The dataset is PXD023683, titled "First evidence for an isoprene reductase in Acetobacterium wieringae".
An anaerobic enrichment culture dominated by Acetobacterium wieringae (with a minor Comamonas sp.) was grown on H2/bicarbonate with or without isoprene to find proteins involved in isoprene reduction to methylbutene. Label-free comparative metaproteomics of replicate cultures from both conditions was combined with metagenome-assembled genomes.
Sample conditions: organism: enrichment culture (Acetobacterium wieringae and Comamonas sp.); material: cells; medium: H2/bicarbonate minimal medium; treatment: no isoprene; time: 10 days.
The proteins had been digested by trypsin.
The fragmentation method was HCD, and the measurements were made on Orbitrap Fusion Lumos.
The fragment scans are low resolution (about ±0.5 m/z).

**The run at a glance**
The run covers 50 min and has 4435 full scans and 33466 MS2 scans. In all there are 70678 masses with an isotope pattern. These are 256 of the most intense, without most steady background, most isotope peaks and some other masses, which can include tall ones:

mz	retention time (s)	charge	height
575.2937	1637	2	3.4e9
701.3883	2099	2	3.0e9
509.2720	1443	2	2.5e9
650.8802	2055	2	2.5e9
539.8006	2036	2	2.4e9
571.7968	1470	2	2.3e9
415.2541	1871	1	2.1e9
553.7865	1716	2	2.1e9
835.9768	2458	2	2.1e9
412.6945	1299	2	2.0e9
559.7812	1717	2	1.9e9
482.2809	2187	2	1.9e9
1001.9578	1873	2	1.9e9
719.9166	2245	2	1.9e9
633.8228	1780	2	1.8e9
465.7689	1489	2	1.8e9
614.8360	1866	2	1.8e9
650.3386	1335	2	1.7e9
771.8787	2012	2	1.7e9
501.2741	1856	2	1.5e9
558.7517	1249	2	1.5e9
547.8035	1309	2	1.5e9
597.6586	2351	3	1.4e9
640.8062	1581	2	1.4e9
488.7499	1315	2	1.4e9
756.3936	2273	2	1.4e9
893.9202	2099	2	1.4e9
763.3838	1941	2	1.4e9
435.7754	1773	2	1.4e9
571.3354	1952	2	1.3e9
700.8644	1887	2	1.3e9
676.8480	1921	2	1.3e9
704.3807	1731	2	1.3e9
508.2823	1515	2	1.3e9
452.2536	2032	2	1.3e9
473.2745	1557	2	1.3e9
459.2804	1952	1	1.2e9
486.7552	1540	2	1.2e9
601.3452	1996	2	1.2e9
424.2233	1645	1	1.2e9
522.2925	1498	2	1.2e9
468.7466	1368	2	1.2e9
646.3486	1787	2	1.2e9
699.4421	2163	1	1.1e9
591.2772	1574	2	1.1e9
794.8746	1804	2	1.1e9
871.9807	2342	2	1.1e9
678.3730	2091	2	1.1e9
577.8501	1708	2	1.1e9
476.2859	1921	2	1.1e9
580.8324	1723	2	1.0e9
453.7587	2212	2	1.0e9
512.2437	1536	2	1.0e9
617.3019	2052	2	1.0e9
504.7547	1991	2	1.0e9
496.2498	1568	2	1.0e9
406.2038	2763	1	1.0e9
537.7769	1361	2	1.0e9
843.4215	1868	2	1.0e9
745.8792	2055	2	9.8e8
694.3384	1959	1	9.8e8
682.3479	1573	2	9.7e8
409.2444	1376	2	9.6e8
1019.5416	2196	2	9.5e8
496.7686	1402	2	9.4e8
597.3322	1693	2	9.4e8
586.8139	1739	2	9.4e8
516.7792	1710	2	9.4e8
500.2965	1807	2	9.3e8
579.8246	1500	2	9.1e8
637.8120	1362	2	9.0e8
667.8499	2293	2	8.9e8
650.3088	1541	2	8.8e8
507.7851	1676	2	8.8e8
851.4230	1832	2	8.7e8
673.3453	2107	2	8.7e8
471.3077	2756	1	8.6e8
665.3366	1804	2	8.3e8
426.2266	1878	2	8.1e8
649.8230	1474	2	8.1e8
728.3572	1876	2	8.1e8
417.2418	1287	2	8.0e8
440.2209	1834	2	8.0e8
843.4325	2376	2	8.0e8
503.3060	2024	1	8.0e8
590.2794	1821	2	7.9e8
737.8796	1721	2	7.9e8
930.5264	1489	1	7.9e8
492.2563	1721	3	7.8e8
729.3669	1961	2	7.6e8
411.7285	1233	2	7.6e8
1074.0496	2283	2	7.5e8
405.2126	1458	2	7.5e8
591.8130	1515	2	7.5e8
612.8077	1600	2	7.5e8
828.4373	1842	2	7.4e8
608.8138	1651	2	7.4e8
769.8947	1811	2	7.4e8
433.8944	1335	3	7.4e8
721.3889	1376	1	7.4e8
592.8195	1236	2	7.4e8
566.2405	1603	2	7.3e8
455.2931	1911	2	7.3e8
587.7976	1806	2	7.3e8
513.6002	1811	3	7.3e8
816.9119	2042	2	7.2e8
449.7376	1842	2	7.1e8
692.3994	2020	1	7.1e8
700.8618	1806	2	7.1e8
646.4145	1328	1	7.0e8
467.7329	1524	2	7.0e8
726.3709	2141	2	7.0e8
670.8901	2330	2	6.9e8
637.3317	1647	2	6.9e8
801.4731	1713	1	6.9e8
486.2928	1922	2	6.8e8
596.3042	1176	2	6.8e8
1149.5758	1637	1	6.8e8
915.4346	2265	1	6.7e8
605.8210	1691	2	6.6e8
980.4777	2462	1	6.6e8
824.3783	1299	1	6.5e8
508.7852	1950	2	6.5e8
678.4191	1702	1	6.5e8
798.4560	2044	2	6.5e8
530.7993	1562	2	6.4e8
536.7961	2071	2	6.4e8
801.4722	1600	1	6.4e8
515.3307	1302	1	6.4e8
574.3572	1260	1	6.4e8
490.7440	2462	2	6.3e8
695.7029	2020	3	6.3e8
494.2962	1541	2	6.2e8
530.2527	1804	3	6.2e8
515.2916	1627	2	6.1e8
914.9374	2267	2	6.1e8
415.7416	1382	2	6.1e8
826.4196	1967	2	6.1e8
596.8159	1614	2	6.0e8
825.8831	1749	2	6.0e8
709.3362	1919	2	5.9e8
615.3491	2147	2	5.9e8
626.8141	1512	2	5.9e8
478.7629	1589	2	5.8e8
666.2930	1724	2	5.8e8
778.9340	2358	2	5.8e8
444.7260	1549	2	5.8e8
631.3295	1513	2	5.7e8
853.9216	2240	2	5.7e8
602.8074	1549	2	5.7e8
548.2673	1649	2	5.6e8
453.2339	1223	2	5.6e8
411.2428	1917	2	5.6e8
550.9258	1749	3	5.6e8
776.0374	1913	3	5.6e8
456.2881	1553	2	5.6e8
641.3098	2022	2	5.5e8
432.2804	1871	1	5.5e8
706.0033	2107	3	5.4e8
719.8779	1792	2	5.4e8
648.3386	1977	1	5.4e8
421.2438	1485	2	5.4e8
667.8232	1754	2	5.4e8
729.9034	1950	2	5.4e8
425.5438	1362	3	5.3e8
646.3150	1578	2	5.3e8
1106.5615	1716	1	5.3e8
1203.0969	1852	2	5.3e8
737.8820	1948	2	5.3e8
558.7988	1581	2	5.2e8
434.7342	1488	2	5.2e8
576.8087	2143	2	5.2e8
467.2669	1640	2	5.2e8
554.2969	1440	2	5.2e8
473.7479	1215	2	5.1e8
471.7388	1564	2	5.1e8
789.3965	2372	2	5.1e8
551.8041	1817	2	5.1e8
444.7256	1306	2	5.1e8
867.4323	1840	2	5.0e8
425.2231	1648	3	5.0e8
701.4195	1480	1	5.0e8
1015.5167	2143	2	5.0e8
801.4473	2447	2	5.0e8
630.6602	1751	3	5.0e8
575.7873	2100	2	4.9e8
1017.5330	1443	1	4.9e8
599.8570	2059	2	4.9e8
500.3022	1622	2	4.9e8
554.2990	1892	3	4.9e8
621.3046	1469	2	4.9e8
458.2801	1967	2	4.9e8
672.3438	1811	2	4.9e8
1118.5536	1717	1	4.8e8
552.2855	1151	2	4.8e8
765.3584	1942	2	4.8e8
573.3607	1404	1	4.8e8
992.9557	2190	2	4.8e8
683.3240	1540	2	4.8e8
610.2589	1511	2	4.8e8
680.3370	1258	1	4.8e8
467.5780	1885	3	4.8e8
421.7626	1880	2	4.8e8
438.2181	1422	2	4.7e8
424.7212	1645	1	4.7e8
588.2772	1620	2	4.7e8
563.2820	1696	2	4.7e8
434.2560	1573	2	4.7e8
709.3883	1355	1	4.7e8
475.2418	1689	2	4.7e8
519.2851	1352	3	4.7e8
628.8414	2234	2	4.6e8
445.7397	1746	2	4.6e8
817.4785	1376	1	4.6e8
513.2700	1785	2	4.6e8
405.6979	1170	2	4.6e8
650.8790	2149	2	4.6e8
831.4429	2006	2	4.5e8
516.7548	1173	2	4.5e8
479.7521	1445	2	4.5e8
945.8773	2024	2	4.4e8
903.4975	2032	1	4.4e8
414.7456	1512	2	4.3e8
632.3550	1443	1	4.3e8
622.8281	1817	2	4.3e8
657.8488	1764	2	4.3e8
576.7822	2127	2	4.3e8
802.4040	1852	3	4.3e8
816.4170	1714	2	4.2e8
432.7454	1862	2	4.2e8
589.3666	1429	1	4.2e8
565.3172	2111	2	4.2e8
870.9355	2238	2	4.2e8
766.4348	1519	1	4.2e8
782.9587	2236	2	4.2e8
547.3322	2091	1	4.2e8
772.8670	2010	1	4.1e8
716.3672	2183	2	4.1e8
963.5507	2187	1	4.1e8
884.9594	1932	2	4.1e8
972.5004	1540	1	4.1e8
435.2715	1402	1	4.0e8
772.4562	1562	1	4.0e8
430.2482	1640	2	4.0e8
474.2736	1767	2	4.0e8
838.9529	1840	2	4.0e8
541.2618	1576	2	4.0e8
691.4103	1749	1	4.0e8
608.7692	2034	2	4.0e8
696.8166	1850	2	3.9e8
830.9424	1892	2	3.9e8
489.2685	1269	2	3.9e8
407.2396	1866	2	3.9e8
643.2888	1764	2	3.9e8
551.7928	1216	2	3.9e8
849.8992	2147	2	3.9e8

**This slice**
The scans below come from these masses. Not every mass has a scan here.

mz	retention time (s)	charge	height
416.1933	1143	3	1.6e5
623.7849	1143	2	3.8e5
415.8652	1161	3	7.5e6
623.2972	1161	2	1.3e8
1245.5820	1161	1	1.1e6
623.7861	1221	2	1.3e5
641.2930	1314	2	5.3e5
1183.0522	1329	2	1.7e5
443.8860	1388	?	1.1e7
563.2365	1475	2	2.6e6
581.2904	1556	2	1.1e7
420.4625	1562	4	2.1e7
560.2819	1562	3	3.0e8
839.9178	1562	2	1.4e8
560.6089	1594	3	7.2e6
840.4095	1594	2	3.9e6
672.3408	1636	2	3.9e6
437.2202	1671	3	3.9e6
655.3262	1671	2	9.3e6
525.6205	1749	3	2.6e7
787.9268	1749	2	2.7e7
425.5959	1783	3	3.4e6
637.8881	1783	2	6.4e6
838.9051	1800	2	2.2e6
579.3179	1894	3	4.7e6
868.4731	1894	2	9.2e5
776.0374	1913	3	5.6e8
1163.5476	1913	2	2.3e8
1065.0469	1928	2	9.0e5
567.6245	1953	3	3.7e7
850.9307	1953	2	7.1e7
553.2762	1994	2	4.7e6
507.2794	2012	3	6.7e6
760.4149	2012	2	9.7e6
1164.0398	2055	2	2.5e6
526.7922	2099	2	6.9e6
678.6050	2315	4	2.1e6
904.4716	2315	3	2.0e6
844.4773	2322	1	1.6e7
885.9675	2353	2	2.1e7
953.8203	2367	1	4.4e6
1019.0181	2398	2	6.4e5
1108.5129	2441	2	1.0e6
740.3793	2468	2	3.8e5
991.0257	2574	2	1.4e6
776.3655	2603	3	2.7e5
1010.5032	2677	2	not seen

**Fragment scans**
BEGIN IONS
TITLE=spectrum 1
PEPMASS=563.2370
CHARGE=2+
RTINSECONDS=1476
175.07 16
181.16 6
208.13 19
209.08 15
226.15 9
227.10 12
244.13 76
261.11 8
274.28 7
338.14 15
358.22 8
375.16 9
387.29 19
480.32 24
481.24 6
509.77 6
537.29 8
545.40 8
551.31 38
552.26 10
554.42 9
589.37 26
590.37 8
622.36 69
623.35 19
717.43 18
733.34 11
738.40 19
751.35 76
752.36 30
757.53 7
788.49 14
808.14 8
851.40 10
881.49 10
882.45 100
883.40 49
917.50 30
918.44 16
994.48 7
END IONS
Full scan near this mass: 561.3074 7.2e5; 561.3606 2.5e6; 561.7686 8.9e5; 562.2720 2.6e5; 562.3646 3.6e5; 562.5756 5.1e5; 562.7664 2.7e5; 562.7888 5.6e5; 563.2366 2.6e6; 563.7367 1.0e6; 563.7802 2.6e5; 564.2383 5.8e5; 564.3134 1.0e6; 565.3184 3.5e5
Ion assignments:
y1: 175.07
y4: 480.32
y5: 551.31
y6: 622.36
y7: 751.35
y8: 882.45
b2: 244.13
b3: 375.16
b7: 733.34
b2-H2O: 226.15
b2-NH3: 227.10
b3-NH3: 358.22
p-H2O^2: 554.42
y4 13C: 481.24
y5 13C: 552.26
y6 13C: 623.35
y7 13C: 752.36
y8 13C: 883.40
Match: DQMEAASSMR
Probability correct: 0.99

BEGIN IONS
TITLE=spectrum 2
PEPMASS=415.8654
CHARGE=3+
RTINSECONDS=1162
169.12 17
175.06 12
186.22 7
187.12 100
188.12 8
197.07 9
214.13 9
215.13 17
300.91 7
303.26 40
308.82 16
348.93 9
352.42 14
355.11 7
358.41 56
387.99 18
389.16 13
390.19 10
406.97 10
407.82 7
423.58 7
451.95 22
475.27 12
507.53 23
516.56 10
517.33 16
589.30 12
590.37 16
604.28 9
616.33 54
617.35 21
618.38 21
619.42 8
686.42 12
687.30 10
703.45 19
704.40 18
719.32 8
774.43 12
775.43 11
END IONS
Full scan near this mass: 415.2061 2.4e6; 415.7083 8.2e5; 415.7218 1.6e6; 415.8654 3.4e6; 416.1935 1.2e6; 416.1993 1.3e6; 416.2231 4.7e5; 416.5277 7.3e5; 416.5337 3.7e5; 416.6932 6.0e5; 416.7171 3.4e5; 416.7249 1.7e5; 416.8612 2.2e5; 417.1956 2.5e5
Ion assignments:
y1: 175.06
y2: 303.26
y4: 475.27
y5: 589.30
y6: 703.45
y6^2: 352.42
y7: 774.43
y7^2: 387.99
y8^2: 423.58
y9^2: 451.95
y10^2: 516.56
b2: 215.13
b2-H2O: 197.07
a2: 187.12
Match: DVEGAANNGDKR
Probability correct: 0.99

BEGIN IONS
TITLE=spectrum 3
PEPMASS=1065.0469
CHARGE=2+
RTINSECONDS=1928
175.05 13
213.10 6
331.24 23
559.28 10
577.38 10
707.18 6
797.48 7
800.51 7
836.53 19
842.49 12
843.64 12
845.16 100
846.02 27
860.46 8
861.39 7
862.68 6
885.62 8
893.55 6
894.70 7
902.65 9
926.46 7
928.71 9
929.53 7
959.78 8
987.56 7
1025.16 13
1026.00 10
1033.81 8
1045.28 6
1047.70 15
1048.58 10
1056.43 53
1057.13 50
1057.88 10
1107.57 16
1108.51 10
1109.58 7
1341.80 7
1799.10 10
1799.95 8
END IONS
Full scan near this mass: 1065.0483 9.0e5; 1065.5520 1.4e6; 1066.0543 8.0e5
Ion assignments:
y1: 175.05
y2: 331.24
y4: 577.38
y7: 860.46
y14^2: 845.16
y15^2: 902.65
b2: 213.10
b7: 797.48
b8: 928.71
b16: 1799.10
y4-H2O: 559.28
y7-NH3: 843.64
y15-H2O^2: 893.55
y7-H2O or b15^2: 842.49
p-H2O^2: 1056.43
b8 13C: 929.53
b16 13C: 1799.95
Match: LVLDKNNMVIEAPDMDRR
Probability correct: 0.99

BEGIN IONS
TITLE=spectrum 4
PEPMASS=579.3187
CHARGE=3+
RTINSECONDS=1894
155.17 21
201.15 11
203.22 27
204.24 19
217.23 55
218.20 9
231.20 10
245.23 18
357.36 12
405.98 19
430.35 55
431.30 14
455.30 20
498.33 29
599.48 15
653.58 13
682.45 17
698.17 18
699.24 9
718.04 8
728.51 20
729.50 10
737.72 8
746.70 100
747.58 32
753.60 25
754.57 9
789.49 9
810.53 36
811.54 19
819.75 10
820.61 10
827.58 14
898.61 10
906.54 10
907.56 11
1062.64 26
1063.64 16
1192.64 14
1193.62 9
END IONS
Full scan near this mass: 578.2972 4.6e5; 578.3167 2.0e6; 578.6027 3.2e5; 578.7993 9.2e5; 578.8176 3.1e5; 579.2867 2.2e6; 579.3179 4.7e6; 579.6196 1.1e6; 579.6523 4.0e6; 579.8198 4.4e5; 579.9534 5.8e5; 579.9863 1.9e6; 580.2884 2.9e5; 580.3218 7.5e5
Ion assignments:
y4: 430.35
y7: 827.58
y10: 1192.64
y11^2: 653.58
y13^2: 746.70
y13^3: 498.33
b2: 245.23
b8^2: 455.30
y7-NH3: 810.53
y13-H2O^2: 737.72
a2: 217.23
b12^2 or y6-NH3: 682.45
y7-NH3 13C: 811.54
Match: MIADLHPMKRLGTPR
Probability correct: 0.95

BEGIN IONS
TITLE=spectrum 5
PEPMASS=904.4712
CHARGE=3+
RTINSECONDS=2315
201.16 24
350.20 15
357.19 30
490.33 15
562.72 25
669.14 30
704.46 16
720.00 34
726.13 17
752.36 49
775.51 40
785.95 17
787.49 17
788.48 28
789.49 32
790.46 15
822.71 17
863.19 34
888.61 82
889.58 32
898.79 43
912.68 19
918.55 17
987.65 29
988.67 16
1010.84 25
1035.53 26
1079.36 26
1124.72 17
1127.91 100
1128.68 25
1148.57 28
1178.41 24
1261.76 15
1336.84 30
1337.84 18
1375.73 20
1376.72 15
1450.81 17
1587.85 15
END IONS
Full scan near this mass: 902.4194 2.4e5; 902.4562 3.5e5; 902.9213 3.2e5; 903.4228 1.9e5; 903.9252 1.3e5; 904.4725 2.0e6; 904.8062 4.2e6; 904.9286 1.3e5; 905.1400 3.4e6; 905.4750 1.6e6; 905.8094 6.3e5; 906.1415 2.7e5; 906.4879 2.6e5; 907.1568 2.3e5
Ion assignments:
y5: 490.33
y7: 704.46
y8: 775.51
y9: 888.61
y10: 987.65
y11: 1124.72
y13: 1336.84
y13^2: 669.14
y14: 1450.81
y14^2: 726.13
y19^2: 1010.84
y20^2: 1079.36
y20^3: 720.00
y21^2: 1127.91
y21^3: 752.36
y22^2: 1178.41
b3: 357.19
b9: 1035.53
b10: 1148.57
b11: 1261.76
b12: 1375.73
b14: 1587.85
b15^2: 863.19
b16^2: 912.68
b7-H2O: 789.49
a2 or y2-NH3: 201.16
p-H2O^3: 898.79
b7-H2O 13C: 790.46
y9 13C: 889.58
y10 13C: 988.67
y13 13C: 1337.84
b12 13C: 1376.72
Match: DIQTPHDVEIINPDHVIATLSQGAK
Probability correct: 0.99

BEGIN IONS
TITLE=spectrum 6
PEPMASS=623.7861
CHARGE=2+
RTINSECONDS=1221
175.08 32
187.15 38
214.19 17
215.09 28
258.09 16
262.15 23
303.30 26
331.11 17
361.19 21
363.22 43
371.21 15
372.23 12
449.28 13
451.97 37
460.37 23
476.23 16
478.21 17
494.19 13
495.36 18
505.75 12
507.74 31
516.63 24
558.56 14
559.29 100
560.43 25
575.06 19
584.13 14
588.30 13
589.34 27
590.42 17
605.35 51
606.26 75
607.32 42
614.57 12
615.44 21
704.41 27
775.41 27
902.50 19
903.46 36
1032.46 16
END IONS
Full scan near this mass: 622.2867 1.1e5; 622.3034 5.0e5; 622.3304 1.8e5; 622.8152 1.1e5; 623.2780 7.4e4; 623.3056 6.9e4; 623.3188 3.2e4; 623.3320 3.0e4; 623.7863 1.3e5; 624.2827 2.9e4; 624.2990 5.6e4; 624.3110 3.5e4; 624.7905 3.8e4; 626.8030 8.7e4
Ion assignments:
y1: 175.08
y2: 303.30
y6: 704.41
y7: 775.41
y9: 903.46
y10: 1032.46
b2: 215.09
a2: 187.15
Match: DVEGAANN(+0.98)GDKR
Probability correct: 0.50
Not ruled out: DVEGAAN(+0.98)NGDKR, 0.40
The doubt is over which residue is modified.

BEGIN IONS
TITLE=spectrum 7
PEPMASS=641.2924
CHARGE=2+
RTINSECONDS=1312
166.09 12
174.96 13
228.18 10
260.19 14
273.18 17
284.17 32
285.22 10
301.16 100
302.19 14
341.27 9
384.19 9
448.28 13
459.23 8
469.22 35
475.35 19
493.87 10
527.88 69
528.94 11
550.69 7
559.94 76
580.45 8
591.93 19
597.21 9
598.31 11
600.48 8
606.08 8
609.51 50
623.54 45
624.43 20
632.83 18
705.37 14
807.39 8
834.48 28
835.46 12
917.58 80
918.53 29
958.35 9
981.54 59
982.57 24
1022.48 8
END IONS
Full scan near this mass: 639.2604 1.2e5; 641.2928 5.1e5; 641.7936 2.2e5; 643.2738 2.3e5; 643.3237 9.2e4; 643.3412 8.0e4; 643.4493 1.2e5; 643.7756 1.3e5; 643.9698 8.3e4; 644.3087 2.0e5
Ion assignments:
y2: 260.19
y4: 475.35
y6: 705.37
y7: 834.48
y8: 981.54
y9^2: 559.94
b2: 301.16
b3: 448.28
b6: 807.39
b8: 1022.48
y9-H2O^2: 550.69
a2: 273.18
y7 13C: 835.46
y8 13C: 982.57
Match: YHM(+15.99)ETESQLK
Probability correct: 0.99

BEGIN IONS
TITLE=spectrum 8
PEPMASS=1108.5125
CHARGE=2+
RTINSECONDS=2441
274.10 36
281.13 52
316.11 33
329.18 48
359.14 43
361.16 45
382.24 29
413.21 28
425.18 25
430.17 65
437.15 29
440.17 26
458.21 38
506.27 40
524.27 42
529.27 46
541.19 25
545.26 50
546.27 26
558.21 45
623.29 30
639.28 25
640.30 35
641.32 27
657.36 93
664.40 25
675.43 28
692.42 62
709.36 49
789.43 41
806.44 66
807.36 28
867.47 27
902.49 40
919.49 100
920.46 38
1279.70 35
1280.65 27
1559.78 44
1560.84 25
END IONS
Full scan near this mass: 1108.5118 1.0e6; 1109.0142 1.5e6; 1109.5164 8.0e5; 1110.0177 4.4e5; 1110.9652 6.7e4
Ion assignments:
y2: 281.13
y6: 641.32
y14: 1559.78
b3: 329.18
b4: 458.21
b5: 529.27
b6: 657.36
b8: 867.47
y6-H2O: 623.29
b4-H2O: 440.17
b6-H2O: 639.28
b6-NH3: 640.30
y14 13C: 1560.84
Match: VNDEAQPIGNYFNISTGDYV
Probability correct: 0.90

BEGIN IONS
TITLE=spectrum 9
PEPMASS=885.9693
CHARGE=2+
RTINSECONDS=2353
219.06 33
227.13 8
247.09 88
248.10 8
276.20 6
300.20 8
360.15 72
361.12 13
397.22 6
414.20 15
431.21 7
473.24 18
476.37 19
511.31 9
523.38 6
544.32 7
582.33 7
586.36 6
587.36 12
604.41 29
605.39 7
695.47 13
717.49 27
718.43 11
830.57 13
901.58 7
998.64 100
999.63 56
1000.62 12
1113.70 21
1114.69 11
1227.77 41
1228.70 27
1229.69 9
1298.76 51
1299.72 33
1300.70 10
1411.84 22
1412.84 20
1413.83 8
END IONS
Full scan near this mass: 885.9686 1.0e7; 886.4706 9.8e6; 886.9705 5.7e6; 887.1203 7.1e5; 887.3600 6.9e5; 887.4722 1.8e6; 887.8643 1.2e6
Ion assignments:
y2: 276.20
y4: 476.37
y5: 604.41
y6: 717.49
y7: 830.57
y8: 901.58
y9: 998.64
y10: 1113.70
y11: 1227.77
y12: 1298.76
y13: 1411.84
b2: 247.09
b3: 360.15
b4: 473.24
b5: 544.32
y5-H2O: 586.36
y5-NH3: 587.36
a2: 219.06
b3 13C: 361.12
y5 13C: 605.39
y6 13C: 718.43
y9 13C: 999.63
y10 13C: 1114.69
y11 13C: 1228.70
y12 13C: 1299.72
y13 13C: 1412.84
Match: DMILANDPALIQSIEK
Probability correct: 0.99

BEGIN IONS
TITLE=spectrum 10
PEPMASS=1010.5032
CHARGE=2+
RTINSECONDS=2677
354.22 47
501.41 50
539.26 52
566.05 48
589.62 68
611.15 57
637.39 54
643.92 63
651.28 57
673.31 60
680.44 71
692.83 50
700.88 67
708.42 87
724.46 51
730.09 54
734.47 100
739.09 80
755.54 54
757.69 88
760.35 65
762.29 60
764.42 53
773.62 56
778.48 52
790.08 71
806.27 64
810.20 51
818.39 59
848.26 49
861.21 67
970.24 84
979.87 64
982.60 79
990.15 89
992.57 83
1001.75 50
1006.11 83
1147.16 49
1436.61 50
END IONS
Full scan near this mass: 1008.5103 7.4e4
Ion assignments:
y6: 734.47
y7: 848.26
b5: 539.26
b7-NH3: 708.42
p-H2O^2: 1001.75
Match: (-17.03)-QVLNTADMANMNSIIFVR
Probability correct: 0.60

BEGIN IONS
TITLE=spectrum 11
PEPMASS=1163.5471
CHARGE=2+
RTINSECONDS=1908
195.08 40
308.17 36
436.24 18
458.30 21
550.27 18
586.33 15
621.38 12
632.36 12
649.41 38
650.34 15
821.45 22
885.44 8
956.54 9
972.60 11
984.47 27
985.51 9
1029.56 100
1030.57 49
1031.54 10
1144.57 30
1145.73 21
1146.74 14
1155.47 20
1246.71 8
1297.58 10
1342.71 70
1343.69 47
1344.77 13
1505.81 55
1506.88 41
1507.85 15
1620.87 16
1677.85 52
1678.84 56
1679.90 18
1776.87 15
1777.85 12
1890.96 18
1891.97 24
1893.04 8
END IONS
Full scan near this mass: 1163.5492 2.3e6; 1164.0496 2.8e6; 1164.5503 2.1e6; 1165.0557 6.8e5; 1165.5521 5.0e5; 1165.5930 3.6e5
Ion assignments:
y4: 458.30
y5: 586.33
y7: 885.44
y8: 972.60
y9: 1029.56
y10: 1144.57
y12: 1342.71
y13: 1505.81
y14: 1620.87
y15: 1677.85
y16: 1776.87
y17: 1890.96
b2: 195.08
b3: 308.17
b4: 436.24
b5: 550.27
b6: 649.41
b8: 821.45
b9: 984.47
b12: 1297.58
b6-NH3: 632.36
a6: 621.38
a9: 956.54
p-NH3^2: 1155.47
b6 13C: 650.34
b9 13C: 985.51
y9 13C: 1030.57
y10 13C: 1145.73
y12 13C: 1343.69
y13 13C: 1506.88
y15 13C: 1678.84
y16 13C: 1777.85
y17 13C: 1891.97
Match: GHIQNVGDYPTDGSWIQGPER
Probability correct: 0.99

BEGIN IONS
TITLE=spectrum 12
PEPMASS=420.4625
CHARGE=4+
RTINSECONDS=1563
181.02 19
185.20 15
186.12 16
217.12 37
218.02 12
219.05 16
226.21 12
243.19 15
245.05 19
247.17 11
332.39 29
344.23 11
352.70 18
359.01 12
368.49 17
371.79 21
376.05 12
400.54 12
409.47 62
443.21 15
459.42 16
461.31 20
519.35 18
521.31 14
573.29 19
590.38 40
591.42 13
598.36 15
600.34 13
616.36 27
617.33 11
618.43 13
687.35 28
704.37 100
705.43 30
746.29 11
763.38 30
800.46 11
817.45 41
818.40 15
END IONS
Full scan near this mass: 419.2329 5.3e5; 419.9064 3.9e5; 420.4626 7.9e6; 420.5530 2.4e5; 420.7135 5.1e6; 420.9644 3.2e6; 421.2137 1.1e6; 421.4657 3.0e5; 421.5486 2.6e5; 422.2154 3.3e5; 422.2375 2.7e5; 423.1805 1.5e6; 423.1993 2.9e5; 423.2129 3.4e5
Ion assignments:
y3: 332.39
y4: 461.31
y5: 590.38
y6: 704.37
y6^2: 352.70
y7: 817.45
y7^2: 409.47
b2: 245.05
b5: 616.36
b6: 763.38
y5-NH3: 573.29
y6-NH3: 687.35
y7-NH3: 800.46
b5-H2O: 598.36
b6-NH3: 746.29
a2: 217.12
y5 13C: 591.42
b5 13C: 617.33
y6 13C: 705.43
y7 13C: 818.40
Match: DENKEFVLNEEGKK
Probability correct: 0.99

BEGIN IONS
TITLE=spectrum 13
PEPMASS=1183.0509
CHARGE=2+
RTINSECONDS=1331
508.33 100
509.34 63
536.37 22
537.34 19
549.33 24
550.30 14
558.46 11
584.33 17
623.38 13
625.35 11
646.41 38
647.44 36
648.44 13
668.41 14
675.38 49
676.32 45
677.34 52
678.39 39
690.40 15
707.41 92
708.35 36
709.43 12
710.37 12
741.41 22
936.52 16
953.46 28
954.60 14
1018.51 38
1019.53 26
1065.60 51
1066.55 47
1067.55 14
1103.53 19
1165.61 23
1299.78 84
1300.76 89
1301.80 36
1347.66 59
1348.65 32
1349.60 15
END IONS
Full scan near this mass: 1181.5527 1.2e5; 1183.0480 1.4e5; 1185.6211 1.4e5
Ion assignments: nothing assigned
Match: unknown

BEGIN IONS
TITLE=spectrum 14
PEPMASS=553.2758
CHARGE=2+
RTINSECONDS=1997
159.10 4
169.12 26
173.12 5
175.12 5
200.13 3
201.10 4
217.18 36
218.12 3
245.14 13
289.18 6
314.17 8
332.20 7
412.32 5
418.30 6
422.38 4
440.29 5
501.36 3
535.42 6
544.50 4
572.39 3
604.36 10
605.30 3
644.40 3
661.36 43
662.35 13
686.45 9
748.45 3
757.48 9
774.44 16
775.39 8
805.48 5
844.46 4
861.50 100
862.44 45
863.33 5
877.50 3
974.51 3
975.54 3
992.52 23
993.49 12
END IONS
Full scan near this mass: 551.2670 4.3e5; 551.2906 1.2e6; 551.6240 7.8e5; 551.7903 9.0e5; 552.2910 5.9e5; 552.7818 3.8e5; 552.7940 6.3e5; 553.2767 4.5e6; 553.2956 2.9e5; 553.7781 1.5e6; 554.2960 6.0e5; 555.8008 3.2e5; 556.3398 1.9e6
Ion assignments:
y1: 175.12
y2: 289.18
y3: 418.30
y4: 604.36
y5: 661.36
y6: 774.44
y7: 861.50
y8: 992.52
b2: 245.14
b3: 332.20
y5-NH3: 644.40
y6-NH3: 757.48
y7-NH3: 844.46
y8-H2O: 974.51
b3-H2O: 314.17
a2: 217.18
p-H2O^2: 544.50
imm W: 159.10
y4 13C: 605.30
y5 13C: 662.35
y6 13C: 775.39
y7 13C: 862.44
y8 13C: 993.49
Match: IMSLGWENR
Probability correct: 0.99

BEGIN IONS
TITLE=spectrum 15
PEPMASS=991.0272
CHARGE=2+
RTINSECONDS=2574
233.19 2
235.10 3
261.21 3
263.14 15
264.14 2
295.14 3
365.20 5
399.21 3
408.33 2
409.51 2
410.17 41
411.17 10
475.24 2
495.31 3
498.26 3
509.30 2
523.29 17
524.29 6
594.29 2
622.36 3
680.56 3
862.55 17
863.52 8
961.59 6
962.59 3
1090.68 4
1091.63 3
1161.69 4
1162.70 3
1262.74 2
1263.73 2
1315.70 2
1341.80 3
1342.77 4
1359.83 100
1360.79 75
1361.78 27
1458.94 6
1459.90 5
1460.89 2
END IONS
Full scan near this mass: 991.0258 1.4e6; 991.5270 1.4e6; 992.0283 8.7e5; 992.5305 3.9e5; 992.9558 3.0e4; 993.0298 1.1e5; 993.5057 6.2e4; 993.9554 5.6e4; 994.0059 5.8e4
Ion assignments:
y7: 862.55
y8: 961.59
y9: 1090.68
y10: 1161.69
y11: 1262.74
y12: 1359.83
y12^2: 680.56
y13: 1458.94
b2: 263.14
b3: 410.17
b4: 523.29
b5: 622.36
b12: 1315.70
y12-H2O: 1341.80
y12-NH3: 1342.77
a2: 235.10
a4: 495.31
a5: 594.29
b3 13C: 411.17
b4 13C: 524.29
y8 13C: 962.59
y10 13C: 1162.70
y11 13C: 1263.73
y12 13C: 1360.79
y13 13C: 1459.90
Match: DFFLVPTAEVPVTNIYR
Probability correct: 0.99

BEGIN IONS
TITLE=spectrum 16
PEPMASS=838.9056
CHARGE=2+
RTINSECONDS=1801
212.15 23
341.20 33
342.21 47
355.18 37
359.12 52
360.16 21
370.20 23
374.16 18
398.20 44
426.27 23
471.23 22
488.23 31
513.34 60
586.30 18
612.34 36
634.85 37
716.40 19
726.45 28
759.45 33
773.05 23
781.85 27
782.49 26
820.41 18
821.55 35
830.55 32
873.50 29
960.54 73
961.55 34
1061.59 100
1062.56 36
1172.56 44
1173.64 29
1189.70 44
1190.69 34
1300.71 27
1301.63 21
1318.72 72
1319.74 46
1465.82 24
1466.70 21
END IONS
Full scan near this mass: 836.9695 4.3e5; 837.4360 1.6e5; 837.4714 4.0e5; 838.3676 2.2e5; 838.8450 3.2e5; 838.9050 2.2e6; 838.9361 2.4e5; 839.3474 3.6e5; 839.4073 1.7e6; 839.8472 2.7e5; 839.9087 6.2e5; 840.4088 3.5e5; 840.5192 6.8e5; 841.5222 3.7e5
Ion assignments:
y3: 355.18
y4: 426.27
y5: 513.34
y6: 612.34
y7: 726.45
y8: 873.50
y9: 960.54
y10: 1061.59
y11: 1189.70
y12: 1318.72
y13: 1465.82
y14^2: 781.85
b2: 212.15
b3: 359.12
b4: 488.23
y11-H2O^2: 586.30
y12-H2O: 1300.71
y14-H2O^2: 773.05
b3-H2O: 341.20
b3-NH3: 342.21
b4-NH3: 471.23
y9 13C: 961.55
y10 13C: 1062.56
y11 13C: 1190.69
y12 13C: 1319.74
y13 13C: 1466.70
Match: NPFEQTSFNVSAHAK
Probability correct: 0.99

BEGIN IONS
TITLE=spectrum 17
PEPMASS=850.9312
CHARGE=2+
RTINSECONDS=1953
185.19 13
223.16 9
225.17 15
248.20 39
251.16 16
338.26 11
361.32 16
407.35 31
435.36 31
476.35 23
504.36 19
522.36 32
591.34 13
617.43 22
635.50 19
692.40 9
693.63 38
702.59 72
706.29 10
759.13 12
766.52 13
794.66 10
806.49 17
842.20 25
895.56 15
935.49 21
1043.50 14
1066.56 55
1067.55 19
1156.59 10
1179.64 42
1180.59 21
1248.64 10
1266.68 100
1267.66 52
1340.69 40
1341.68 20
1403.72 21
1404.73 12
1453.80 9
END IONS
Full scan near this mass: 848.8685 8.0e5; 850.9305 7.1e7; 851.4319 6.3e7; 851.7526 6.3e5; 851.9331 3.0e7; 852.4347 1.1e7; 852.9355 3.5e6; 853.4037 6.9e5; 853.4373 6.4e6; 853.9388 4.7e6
Ion assignments:
y2: 248.20
y3: 361.32
y4: 476.35
y5: 591.34
y6: 692.40
y7: 806.49
y8: 935.49
y9: 1066.56
y10: 1179.64
y11: 1266.68
y12: 1403.72
y12^2: 702.59
y13^2: 759.13
y14^2: 794.66
b2: 185.19
b4: 435.36
b5: 522.36
b6: 635.50
b7: 766.52
b8: 895.56
b12: 1340.69
b13: 1453.80
y11-H2O: 1248.64
y12-H2O^2: 693.63
b5-H2O: 504.36
b6-H2O: 617.43
a4: 407.35
p-H2O^2: 842.20
y9 13C: 1067.55
y10 13C: 1180.59
y11 13C: 1267.66
b12 13C: 1341.68
y12 13C: 1404.73
Match: LALHSIMENTDDITK
Probability correct: 0.99

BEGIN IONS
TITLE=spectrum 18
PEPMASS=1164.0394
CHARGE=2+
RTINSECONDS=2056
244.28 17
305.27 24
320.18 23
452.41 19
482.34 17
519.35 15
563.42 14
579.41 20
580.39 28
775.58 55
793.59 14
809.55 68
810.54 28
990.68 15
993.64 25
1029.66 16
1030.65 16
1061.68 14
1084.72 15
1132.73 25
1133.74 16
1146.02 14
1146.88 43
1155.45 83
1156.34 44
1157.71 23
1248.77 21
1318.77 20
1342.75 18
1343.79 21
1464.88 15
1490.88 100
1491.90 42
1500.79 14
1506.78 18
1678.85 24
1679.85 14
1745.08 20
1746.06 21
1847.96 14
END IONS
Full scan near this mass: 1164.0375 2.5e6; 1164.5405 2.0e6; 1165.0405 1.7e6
Ion assignments:
y12: 1343.79
y13: 1506.78
y15: 1678.85
a8: 793.59
p-H2O^2: 1155.45
y15 13C: 1679.85
Match: GHIQNVGDYPTDGSWIQ(+0.98)GPER
Probability correct: 0.25
Not ruled out: GHIQN(+0.98)VGDYPTDGSWIQGPER, 0.05
The doubt is over which residue is modified.

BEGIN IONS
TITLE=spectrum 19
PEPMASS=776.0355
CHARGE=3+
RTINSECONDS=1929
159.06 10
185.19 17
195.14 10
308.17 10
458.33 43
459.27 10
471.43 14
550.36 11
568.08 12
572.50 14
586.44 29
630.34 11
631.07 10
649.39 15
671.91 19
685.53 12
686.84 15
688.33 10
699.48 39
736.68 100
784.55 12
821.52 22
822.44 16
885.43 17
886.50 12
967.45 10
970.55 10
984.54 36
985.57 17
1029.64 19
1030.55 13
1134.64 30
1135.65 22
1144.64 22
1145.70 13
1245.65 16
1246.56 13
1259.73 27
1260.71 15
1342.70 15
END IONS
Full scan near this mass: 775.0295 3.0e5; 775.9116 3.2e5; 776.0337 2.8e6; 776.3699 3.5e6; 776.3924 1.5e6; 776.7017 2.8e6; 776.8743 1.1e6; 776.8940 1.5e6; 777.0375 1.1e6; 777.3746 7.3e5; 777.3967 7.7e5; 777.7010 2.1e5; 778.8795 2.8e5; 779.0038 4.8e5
The same neutral mass as scan 11, at another charge and at about the same time. Recurring here: scan 11's b8, b9, y4, y5, y7, y9, y10 and y12.
Ion assignments:
y4: 458.33
y5: 586.44
y6: 699.48
y7: 885.43
y9: 1029.64
y10: 1144.64
y11: 1245.65
y12: 1342.70
y12^2: 671.91
b2: 195.14
b3: 308.17
b5: 550.36
b8: 821.52
b9: 984.54
b9-NH3: 967.45
b6 or b12^2: 649.39
imm W: 159.06
y4 13C: 459.27
y7 13C: 886.50
b9 13C: 985.57
y9 13C: 1030.55
y10 13C: 1145.70
y11 13C: 1246.56
Match: GHIQNVGDYPTDGSWIQGPER
Probability correct: 0.99

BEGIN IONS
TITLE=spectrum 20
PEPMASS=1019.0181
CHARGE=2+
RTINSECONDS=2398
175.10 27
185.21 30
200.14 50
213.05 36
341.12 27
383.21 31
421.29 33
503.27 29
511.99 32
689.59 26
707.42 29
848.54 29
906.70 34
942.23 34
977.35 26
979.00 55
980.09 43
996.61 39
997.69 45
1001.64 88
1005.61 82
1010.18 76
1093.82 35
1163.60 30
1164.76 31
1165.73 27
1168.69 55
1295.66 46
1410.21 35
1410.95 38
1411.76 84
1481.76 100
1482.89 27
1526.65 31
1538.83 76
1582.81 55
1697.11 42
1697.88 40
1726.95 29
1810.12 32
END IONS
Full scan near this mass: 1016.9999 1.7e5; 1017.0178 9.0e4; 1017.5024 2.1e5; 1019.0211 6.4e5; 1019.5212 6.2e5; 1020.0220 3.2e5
Ion assignments:
y1: 175.10
y3: 421.29
y7: 848.54
y9: 1093.82
y10: 1164.76
y11: 1295.66
y12: 1410.95
y13: 1481.76
y14: 1582.81
y15: 1697.11
y16: 1810.12
b3: 341.12
a2: 200.14
p-H2O^2: 1010.18
y10 13C: 1165.73
y13 13C: 1482.89
Match: QVLNTADMANMNSIIFVR
Probability correct: 0.99

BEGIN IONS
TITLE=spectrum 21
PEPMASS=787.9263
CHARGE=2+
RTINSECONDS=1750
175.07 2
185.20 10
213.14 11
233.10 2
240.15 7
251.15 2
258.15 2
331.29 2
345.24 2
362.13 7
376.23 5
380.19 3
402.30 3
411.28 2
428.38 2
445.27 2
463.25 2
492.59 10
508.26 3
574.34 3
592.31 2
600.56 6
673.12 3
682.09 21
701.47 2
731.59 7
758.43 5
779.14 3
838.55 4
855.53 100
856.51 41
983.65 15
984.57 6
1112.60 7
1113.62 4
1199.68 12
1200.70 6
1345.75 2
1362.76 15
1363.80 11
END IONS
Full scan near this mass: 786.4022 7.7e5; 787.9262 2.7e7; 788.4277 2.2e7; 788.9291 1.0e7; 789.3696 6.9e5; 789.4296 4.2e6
Ion assignments:
y1: 175.07
y3: 402.30
y6: 701.47
y7: 758.43
y7^2: 380.19
y8: 855.53
y8^2: 428.38
y9: 983.65
y9^2: 492.59
y10: 1112.60
y11: 1199.68
y11^2: 600.56
y12: 1362.76
y12^2: 682.09
y13^2: 731.59
b2: 213.14
b3: 376.23
b4: 463.25
b5: 592.31
y8-NH3: 838.55
y12-NH3: 1345.75
b4-H2O: 445.27
b5-H2O: 574.34
a2: 185.20
p-H2O^2: 779.14
y8 13C: 856.51
y9 13C: 984.57
y10 13C: 1113.62
y11 13C: 1200.70
y12 13C: 1363.80
Match: IVYSEKPGGLENLR
Probability correct: 0.90

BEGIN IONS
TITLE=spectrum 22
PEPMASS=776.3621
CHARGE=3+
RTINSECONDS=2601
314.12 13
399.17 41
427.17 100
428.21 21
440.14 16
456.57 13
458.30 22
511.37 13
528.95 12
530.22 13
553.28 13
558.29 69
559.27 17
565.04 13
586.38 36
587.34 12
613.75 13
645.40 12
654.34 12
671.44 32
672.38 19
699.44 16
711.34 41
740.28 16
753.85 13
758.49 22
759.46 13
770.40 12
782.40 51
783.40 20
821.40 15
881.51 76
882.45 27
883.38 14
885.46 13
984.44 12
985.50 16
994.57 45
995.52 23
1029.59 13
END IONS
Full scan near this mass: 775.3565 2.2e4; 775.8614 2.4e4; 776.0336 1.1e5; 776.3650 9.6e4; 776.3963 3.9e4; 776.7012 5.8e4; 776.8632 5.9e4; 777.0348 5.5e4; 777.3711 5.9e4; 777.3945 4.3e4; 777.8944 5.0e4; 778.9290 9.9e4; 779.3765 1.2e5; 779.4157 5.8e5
Ion assignments:
y4: 458.30
y5: 586.38
y6: 699.44
y7: 885.46
y9: 1029.59
y13^2: 753.85
b9: 985.50
p-H2O^3: 770.40
y5 13C: 587.34
Match: GHIQN(+0.98)VGDYPTDGSWIQGPER
Probability correct: 0.25
Not ruled out: GHIQ(+0.98)NVGDYPTDGSWIQGPER, 0.05
The doubt is over which residue is modified.

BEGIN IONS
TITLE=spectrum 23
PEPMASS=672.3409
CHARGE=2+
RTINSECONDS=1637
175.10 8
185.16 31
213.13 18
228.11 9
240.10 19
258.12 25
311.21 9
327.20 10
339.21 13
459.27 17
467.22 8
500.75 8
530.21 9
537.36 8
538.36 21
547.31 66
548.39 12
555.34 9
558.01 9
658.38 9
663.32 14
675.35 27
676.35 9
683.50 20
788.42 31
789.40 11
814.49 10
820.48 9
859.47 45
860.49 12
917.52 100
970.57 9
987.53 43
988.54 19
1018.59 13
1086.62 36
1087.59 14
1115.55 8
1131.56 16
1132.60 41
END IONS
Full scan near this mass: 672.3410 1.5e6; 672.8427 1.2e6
Ion assignments:
y1: 175.10
y5: 547.31
y6: 675.35
y7: 788.42
y8: 859.47
y9: 987.53
y10: 1086.62
b2: 258.12
y5-NH3: 530.21
y6-NH3: 658.38
y9-NH3: 970.57
b2-H2O: 240.10
b3-H2O: 339.21
b4-H2O: 467.22
b5-H2O: 538.36
p-H2O^2: 663.32
y5 13C: 548.39
y6 13C: 676.35
y7 13C: 789.40
y8 13C: 860.49
y9 13C: 988.54
y10 13C: 1087.59
Match: EQVQALQPGMSR
Probability correct: 0.99

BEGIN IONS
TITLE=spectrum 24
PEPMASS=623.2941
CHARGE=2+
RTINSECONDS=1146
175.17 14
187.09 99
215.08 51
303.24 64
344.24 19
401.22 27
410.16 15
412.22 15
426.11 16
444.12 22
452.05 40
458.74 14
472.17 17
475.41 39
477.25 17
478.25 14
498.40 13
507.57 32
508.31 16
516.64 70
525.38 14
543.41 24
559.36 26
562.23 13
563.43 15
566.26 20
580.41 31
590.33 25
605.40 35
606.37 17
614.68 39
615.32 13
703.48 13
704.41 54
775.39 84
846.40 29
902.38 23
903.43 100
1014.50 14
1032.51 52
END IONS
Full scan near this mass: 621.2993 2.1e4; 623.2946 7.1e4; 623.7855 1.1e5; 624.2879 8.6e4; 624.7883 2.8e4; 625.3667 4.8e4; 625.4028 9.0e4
Same neutral mass as scan 2, at another charge and at about the same time. The peaks in common include scan 2's b2, y1, y2, y4, y6, y9^2 and y10^2.
Ion assignments:
y1: 175.17
y2: 303.24
y4: 475.41
y6: 703.48
y9: 902.38
y9^2: 452.05
y10^2: 516.64
b2: 215.08
b3: 344.24
b4: 401.22
b5: 472.17
b6: 543.41
y10-NH3: 1014.50
b6-H2O: 525.38
a2: 187.09
a5: 444.12
p-H2O^2: 614.68
Match: DVEGAANNGDKR
Probability correct: 0.99

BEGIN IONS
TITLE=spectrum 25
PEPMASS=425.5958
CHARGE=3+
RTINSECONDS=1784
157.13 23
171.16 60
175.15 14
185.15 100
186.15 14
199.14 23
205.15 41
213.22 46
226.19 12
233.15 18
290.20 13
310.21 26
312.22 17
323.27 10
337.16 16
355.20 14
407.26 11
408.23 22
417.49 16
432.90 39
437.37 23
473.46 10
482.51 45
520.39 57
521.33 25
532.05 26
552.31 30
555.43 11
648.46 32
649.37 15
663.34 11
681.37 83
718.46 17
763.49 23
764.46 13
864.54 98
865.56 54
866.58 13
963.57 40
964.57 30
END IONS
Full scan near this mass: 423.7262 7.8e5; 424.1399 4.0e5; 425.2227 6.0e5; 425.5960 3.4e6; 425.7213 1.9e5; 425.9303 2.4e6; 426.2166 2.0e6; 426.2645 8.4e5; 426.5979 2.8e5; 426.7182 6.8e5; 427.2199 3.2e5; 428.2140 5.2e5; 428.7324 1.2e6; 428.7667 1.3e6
Ion assignments:
y2: 310.21
y4: 520.39
y5: 648.46
y6: 763.49
y7: 864.54
y7^2: 432.90
y8: 963.57
y8^2: 482.51
y9^2: 532.05
y9^3: 355.20
b2: 213.22
b3: 312.22
y8-H2O^2: 473.46
a2: 185.15
y4 13C: 521.33
y5 13C: 649.37
y6 13C: 764.46
y7 13C: 865.56
y8 13C: 964.57
Match: VLVVTDKPLYK
Probability correct: 0.99

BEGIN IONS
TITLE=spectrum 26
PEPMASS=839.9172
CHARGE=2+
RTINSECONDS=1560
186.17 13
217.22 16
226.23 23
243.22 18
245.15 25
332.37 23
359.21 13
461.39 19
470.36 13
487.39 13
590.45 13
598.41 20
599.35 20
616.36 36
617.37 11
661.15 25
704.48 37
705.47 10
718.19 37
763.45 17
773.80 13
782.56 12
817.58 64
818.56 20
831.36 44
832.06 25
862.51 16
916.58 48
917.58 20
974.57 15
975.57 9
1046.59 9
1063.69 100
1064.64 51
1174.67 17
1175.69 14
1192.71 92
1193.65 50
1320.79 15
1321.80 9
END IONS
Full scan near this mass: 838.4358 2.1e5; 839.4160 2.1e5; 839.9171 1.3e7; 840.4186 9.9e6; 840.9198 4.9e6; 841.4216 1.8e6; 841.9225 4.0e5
Same neutral mass as scan 12, in a different charge state and at about the same time. The peaks in common include scan 12's b2, b5, b6, y3, y4, y5, y6 and y7.
Ion assignments:
y3: 332.37
y4: 461.39
y5: 590.45
y6: 704.48
y7: 817.58
y8: 916.58
y9: 1063.69
y10: 1192.71
y11: 1320.79
y11^2: 661.15
y12^2: 718.19
y13^2: 782.56
b2: 245.15
b3: 359.21
b4: 487.39
b5: 616.36
b6: 763.45
b7: 862.51
y9-NH3: 1046.59
y10-H2O: 1174.67
b4-NH3: 470.36
b5-H2O: 598.41
b5-NH3: 599.35
a2: 217.22
p-H2O^2: 831.36
b5 13C: 617.37
y6 13C: 705.47
y7 13C: 818.56
y8 13C: 917.58
y9 13C: 1064.64
y10 13C: 1193.65
y11 13C: 1321.80
Match: DENKEFVLNEEGKK
Probability correct: 0.99

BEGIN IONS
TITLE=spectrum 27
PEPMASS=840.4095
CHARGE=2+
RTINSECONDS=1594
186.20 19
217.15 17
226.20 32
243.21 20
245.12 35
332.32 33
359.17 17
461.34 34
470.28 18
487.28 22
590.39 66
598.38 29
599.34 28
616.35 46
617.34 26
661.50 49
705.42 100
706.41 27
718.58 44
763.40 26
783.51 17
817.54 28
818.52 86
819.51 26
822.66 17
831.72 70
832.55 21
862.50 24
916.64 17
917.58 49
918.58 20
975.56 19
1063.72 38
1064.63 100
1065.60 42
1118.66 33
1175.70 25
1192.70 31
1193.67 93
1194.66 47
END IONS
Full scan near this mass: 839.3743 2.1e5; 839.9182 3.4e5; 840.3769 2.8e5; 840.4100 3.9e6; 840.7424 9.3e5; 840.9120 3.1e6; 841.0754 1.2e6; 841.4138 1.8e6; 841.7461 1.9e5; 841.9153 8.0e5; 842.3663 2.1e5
Compared with scan 12, the neutral mass is about 0.98 Da heavier. The peaks in common include that scan's b2, b5, b6, y3, y4 and y5.
Ion assignments:
y3: 332.32
y4: 461.34
y5: 590.39
y6: 705.42
y7: 818.52
y8: 917.58
y9: 1064.63
y10: 1193.67
y11^2: 661.50
y12^2: 718.58
b2: 245.12
b3: 359.17
b4: 487.28
b5: 616.35
b6: 763.40
b7: 862.50
b8: 975.56
y10-H2O: 1175.70
b4-NH3: 470.28
b5-H2O: 598.38
a2: 217.15
p-H2O^2: 831.72
y6 13C: 706.41
y7 13C: 819.51
y8 13C: 918.58
y9 13C: 1065.60
y10 13C: 1194.66
Match: DENKEFVLN(+0.98)EEGKK
Probability correct: 0.99

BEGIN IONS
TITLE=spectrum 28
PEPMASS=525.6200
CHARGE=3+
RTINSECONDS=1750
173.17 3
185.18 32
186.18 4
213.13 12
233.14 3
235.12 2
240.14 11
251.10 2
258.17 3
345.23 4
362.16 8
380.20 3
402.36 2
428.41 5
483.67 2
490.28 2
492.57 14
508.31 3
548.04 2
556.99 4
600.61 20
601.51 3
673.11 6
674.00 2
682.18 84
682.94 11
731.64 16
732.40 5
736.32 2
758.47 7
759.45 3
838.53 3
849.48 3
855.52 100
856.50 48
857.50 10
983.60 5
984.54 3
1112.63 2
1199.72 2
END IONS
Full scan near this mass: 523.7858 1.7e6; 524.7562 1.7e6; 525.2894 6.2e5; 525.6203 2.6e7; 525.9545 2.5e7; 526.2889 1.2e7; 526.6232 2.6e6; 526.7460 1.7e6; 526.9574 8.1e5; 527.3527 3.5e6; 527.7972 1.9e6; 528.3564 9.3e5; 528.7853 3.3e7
Same neutral mass as scan 21, in a different charge state and at about the same time. The peaks in common include scan 21's y8^2, y9, y9^2, y10, y11, y11^2, y12^2 and y13^2.
Ion assignments:
y3: 402.36
y7: 758.47
y8: 855.52
y8^2: 428.41
y9: 983.60
y9^2: 492.57
y10: 1112.63
y10^2: 556.99
y11: 1199.72
y11^2: 600.61
y12^2: 682.18
y13^2: 731.64
b2: 213.13
y8-NH3: 838.53
y12-H2O^2: 673.11
a2: 185.18
y7 13C: 759.45
y8 13C: 856.50
y9 13C: 984.54
Match: IVYSEKPGGLENLR
Probability correct: 0.90

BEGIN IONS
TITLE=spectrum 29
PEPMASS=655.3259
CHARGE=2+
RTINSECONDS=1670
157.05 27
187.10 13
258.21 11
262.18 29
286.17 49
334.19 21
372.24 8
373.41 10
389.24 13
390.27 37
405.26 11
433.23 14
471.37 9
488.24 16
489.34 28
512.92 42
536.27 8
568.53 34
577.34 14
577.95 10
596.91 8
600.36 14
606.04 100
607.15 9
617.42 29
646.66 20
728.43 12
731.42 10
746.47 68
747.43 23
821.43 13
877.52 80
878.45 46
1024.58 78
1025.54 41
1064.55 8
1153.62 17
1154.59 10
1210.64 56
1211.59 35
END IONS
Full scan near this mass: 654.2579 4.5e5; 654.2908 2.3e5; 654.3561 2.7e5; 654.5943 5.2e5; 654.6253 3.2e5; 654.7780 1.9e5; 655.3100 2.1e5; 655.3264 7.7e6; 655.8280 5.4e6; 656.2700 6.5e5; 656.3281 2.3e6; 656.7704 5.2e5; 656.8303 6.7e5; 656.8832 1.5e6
Ion assignments:
y2: 262.18
y3: 390.27
y4: 489.34
y5: 617.42
y6: 746.47
y7: 877.52
y8: 1024.58
y8^2: 512.92
y9: 1153.62
y9^2: 577.34
y10: 1210.64
y10^2: 606.04
b2: 157.05
b3: 286.17
b4: 433.23
b7: 821.43
y3-H2O: 372.24
y4-H2O: 471.37
y5-NH3: 600.36
y6-H2O: 728.43
y10-H2O^2: 596.91
a3: 258.21
a4: 405.26
a5: 536.27
p-H2O^2: 646.66
y6 13C: 747.43
y7 13C: 878.45
y8 13C: 1025.54
y9 13C: 1154.59
y10 13C: 1211.59
Match: VGEFMEQVKDK
Probability correct: 0.99

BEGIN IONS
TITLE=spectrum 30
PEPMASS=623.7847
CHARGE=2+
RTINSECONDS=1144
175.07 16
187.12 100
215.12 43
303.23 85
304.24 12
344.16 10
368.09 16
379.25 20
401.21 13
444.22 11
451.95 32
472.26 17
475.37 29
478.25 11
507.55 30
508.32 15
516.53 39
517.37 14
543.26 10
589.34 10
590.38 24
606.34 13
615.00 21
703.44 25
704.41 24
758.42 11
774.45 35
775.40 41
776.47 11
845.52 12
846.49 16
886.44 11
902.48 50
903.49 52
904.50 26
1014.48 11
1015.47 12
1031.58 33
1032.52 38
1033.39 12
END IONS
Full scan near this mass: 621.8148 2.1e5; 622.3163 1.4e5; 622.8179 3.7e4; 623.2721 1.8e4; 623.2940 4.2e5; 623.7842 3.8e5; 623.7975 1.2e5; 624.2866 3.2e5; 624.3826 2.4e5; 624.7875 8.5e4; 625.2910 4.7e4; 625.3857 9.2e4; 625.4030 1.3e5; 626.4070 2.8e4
Relative to scan 2, the neutral mass is about 0.98 Da heavier. Shared peaks include scan 2's b2, y1, y2 and y4.
Ion assignments:
y1: 175.07
y2: 303.23
y4: 475.37
y5: 590.38
y6: 704.41
y7: 775.40
y8: 846.49
y9: 903.49
y10: 1032.52
b2: 215.12
b3: 344.16
b4: 401.21
b5: 472.26
b6: 543.26
y7-NH3: 758.42
y7-H2O^2: 379.25
y9-NH3: 886.44
y10-H2O: 1014.48
y10-NH3: 1015.47
a2: 187.12
a5: 444.22
p-H2O^2: 615.00
y7 13C: 776.47
y9 13C: 904.50
y10 13C: 1033.39
Match: DVEGAANN(+0.98)GDKR
Probability correct: 0.90
Not ruled out: DVEGAAN(+0.98)NGDKR, 0.10
The doubt is over which residue is modified.

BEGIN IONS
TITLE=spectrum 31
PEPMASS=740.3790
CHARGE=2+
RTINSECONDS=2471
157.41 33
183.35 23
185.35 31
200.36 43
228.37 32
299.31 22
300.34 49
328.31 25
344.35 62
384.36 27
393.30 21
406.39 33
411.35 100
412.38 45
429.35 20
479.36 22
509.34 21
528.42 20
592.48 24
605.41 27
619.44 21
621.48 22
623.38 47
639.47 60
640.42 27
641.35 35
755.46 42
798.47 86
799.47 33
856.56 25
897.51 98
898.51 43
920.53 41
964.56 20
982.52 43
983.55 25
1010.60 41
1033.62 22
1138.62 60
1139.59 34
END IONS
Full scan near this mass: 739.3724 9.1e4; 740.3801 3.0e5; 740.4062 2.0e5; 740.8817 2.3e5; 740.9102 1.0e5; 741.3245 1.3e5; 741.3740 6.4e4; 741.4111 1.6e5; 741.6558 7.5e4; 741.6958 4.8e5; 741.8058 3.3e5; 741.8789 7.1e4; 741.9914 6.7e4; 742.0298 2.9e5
Ion assignments:
y4: 479.36
y5: 592.48
y8: 920.53
y9: 1033.62
b2: 185.35
b3: 300.34
b4-H2O: 429.35
a2: 157.41
Match: ALDFLNDVLNAM(+15.99)K
Probability correct: 0.99

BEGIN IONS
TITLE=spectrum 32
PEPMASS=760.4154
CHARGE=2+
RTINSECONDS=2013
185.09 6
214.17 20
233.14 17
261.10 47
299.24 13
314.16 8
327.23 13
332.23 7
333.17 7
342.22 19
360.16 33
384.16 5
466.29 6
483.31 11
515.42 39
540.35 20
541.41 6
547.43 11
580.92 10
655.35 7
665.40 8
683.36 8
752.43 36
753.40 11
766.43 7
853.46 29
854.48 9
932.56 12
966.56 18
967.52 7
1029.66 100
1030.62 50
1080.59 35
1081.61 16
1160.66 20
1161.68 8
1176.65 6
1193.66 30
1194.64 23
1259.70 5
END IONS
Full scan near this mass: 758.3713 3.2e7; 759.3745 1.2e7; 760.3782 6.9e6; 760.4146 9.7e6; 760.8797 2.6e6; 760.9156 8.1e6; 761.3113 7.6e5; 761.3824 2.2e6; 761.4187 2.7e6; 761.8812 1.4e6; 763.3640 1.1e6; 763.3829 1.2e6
Ion assignments:
y4: 540.35
y5: 655.35
y6: 752.43
y7: 853.46
y8: 966.56
y9: 1080.59
y10: 1193.66
b3: 214.17
b4: 327.23
y10-NH3: 1176.65
a4: 299.24
y4 13C: 541.41
y6 13C: 753.40
y7 13C: 854.48
y8 13C: 967.52
y9 13C: 1081.61
y10 13C: 1194.64
Match: AAAILNLTPDHLDR
Probability correct: 0.99

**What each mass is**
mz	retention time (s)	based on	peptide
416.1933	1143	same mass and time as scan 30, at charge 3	DVEGAANN(+0.98)GDKR (site uncertain)
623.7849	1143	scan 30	DVEGAANN(+0.98)GDKR (site uncertain)
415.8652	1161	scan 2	DVEGAANNGDKR
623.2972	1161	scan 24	DVEGAANNGDKR
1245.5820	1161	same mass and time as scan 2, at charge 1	DVEGAANNGDKR
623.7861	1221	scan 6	DVEGAANN(+0.98)GDKR (site uncertain)
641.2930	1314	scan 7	YHM(+15.99)ETESQLK
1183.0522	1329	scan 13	unassigned
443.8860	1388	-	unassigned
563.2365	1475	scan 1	DQMEAASSMR
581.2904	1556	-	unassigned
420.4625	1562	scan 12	DENKEFVLNEEGKK
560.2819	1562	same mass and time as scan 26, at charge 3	DENKEFVLNEEGKK
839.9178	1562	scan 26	DENKEFVLNEEGKK
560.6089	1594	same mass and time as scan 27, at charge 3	DENKEFVLN(+0.98)EEGKK
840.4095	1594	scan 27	DENKEFVLN(+0.98)EEGKK
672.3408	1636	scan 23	EQVQALQPGMSR
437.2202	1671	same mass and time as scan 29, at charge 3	VGEFMEQVKDK
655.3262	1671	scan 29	VGEFMEQVKDK
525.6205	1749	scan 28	IVYSEKPGGLENLR
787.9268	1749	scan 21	IVYSEKPGGLENLR
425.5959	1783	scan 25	VLVVTDKPLYK
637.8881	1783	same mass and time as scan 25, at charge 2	VLVVTDKPLYK
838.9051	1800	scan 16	NPFEQTSFNVSAHAK
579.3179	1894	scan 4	MIADLHPMKRLGTPR
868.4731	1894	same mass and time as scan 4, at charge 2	MIADLHPMKRLGTPR
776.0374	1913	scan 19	GHIQNVGDYPTDGSWIQGPER
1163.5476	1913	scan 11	GHIQNVGDYPTDGSWIQGPER
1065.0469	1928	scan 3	LVLDKNNMVIEAPDMDRR
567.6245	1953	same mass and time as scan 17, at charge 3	LALHSIMENTDDITK
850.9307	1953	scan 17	LALHSIMENTDDITK
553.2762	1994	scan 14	IMSLGWENR
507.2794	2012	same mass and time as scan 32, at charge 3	AAAILNLTPDHLDR
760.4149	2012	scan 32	AAAILNLTPDHLDR
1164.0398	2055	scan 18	GHIQNVGDYPTDGSWIQ(+0.98)GPER (only a guess)
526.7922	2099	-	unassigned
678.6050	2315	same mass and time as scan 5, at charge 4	DIQTPHDVEIINPDHVIATLSQGAK
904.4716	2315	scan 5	DIQTPHDVEIINPDHVIATLSQGAK
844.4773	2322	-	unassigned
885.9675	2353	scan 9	DMILANDPALIQSIEK
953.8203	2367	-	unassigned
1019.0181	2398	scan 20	QVLNTADMANMNSIIFVR
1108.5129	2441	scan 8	VNDEAQPIGNYFNISTGDYV
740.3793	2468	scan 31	ALDFLNDVLNAM(+15.99)K
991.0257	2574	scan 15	DFFLVPTAEVPVTNIYR
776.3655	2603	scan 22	GHIQN(+0.98)VGDYPTDGSWIQGPER (only a guess)
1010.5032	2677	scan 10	(-17.03)-QVLNTADMANMNSIIFVR (uncertain)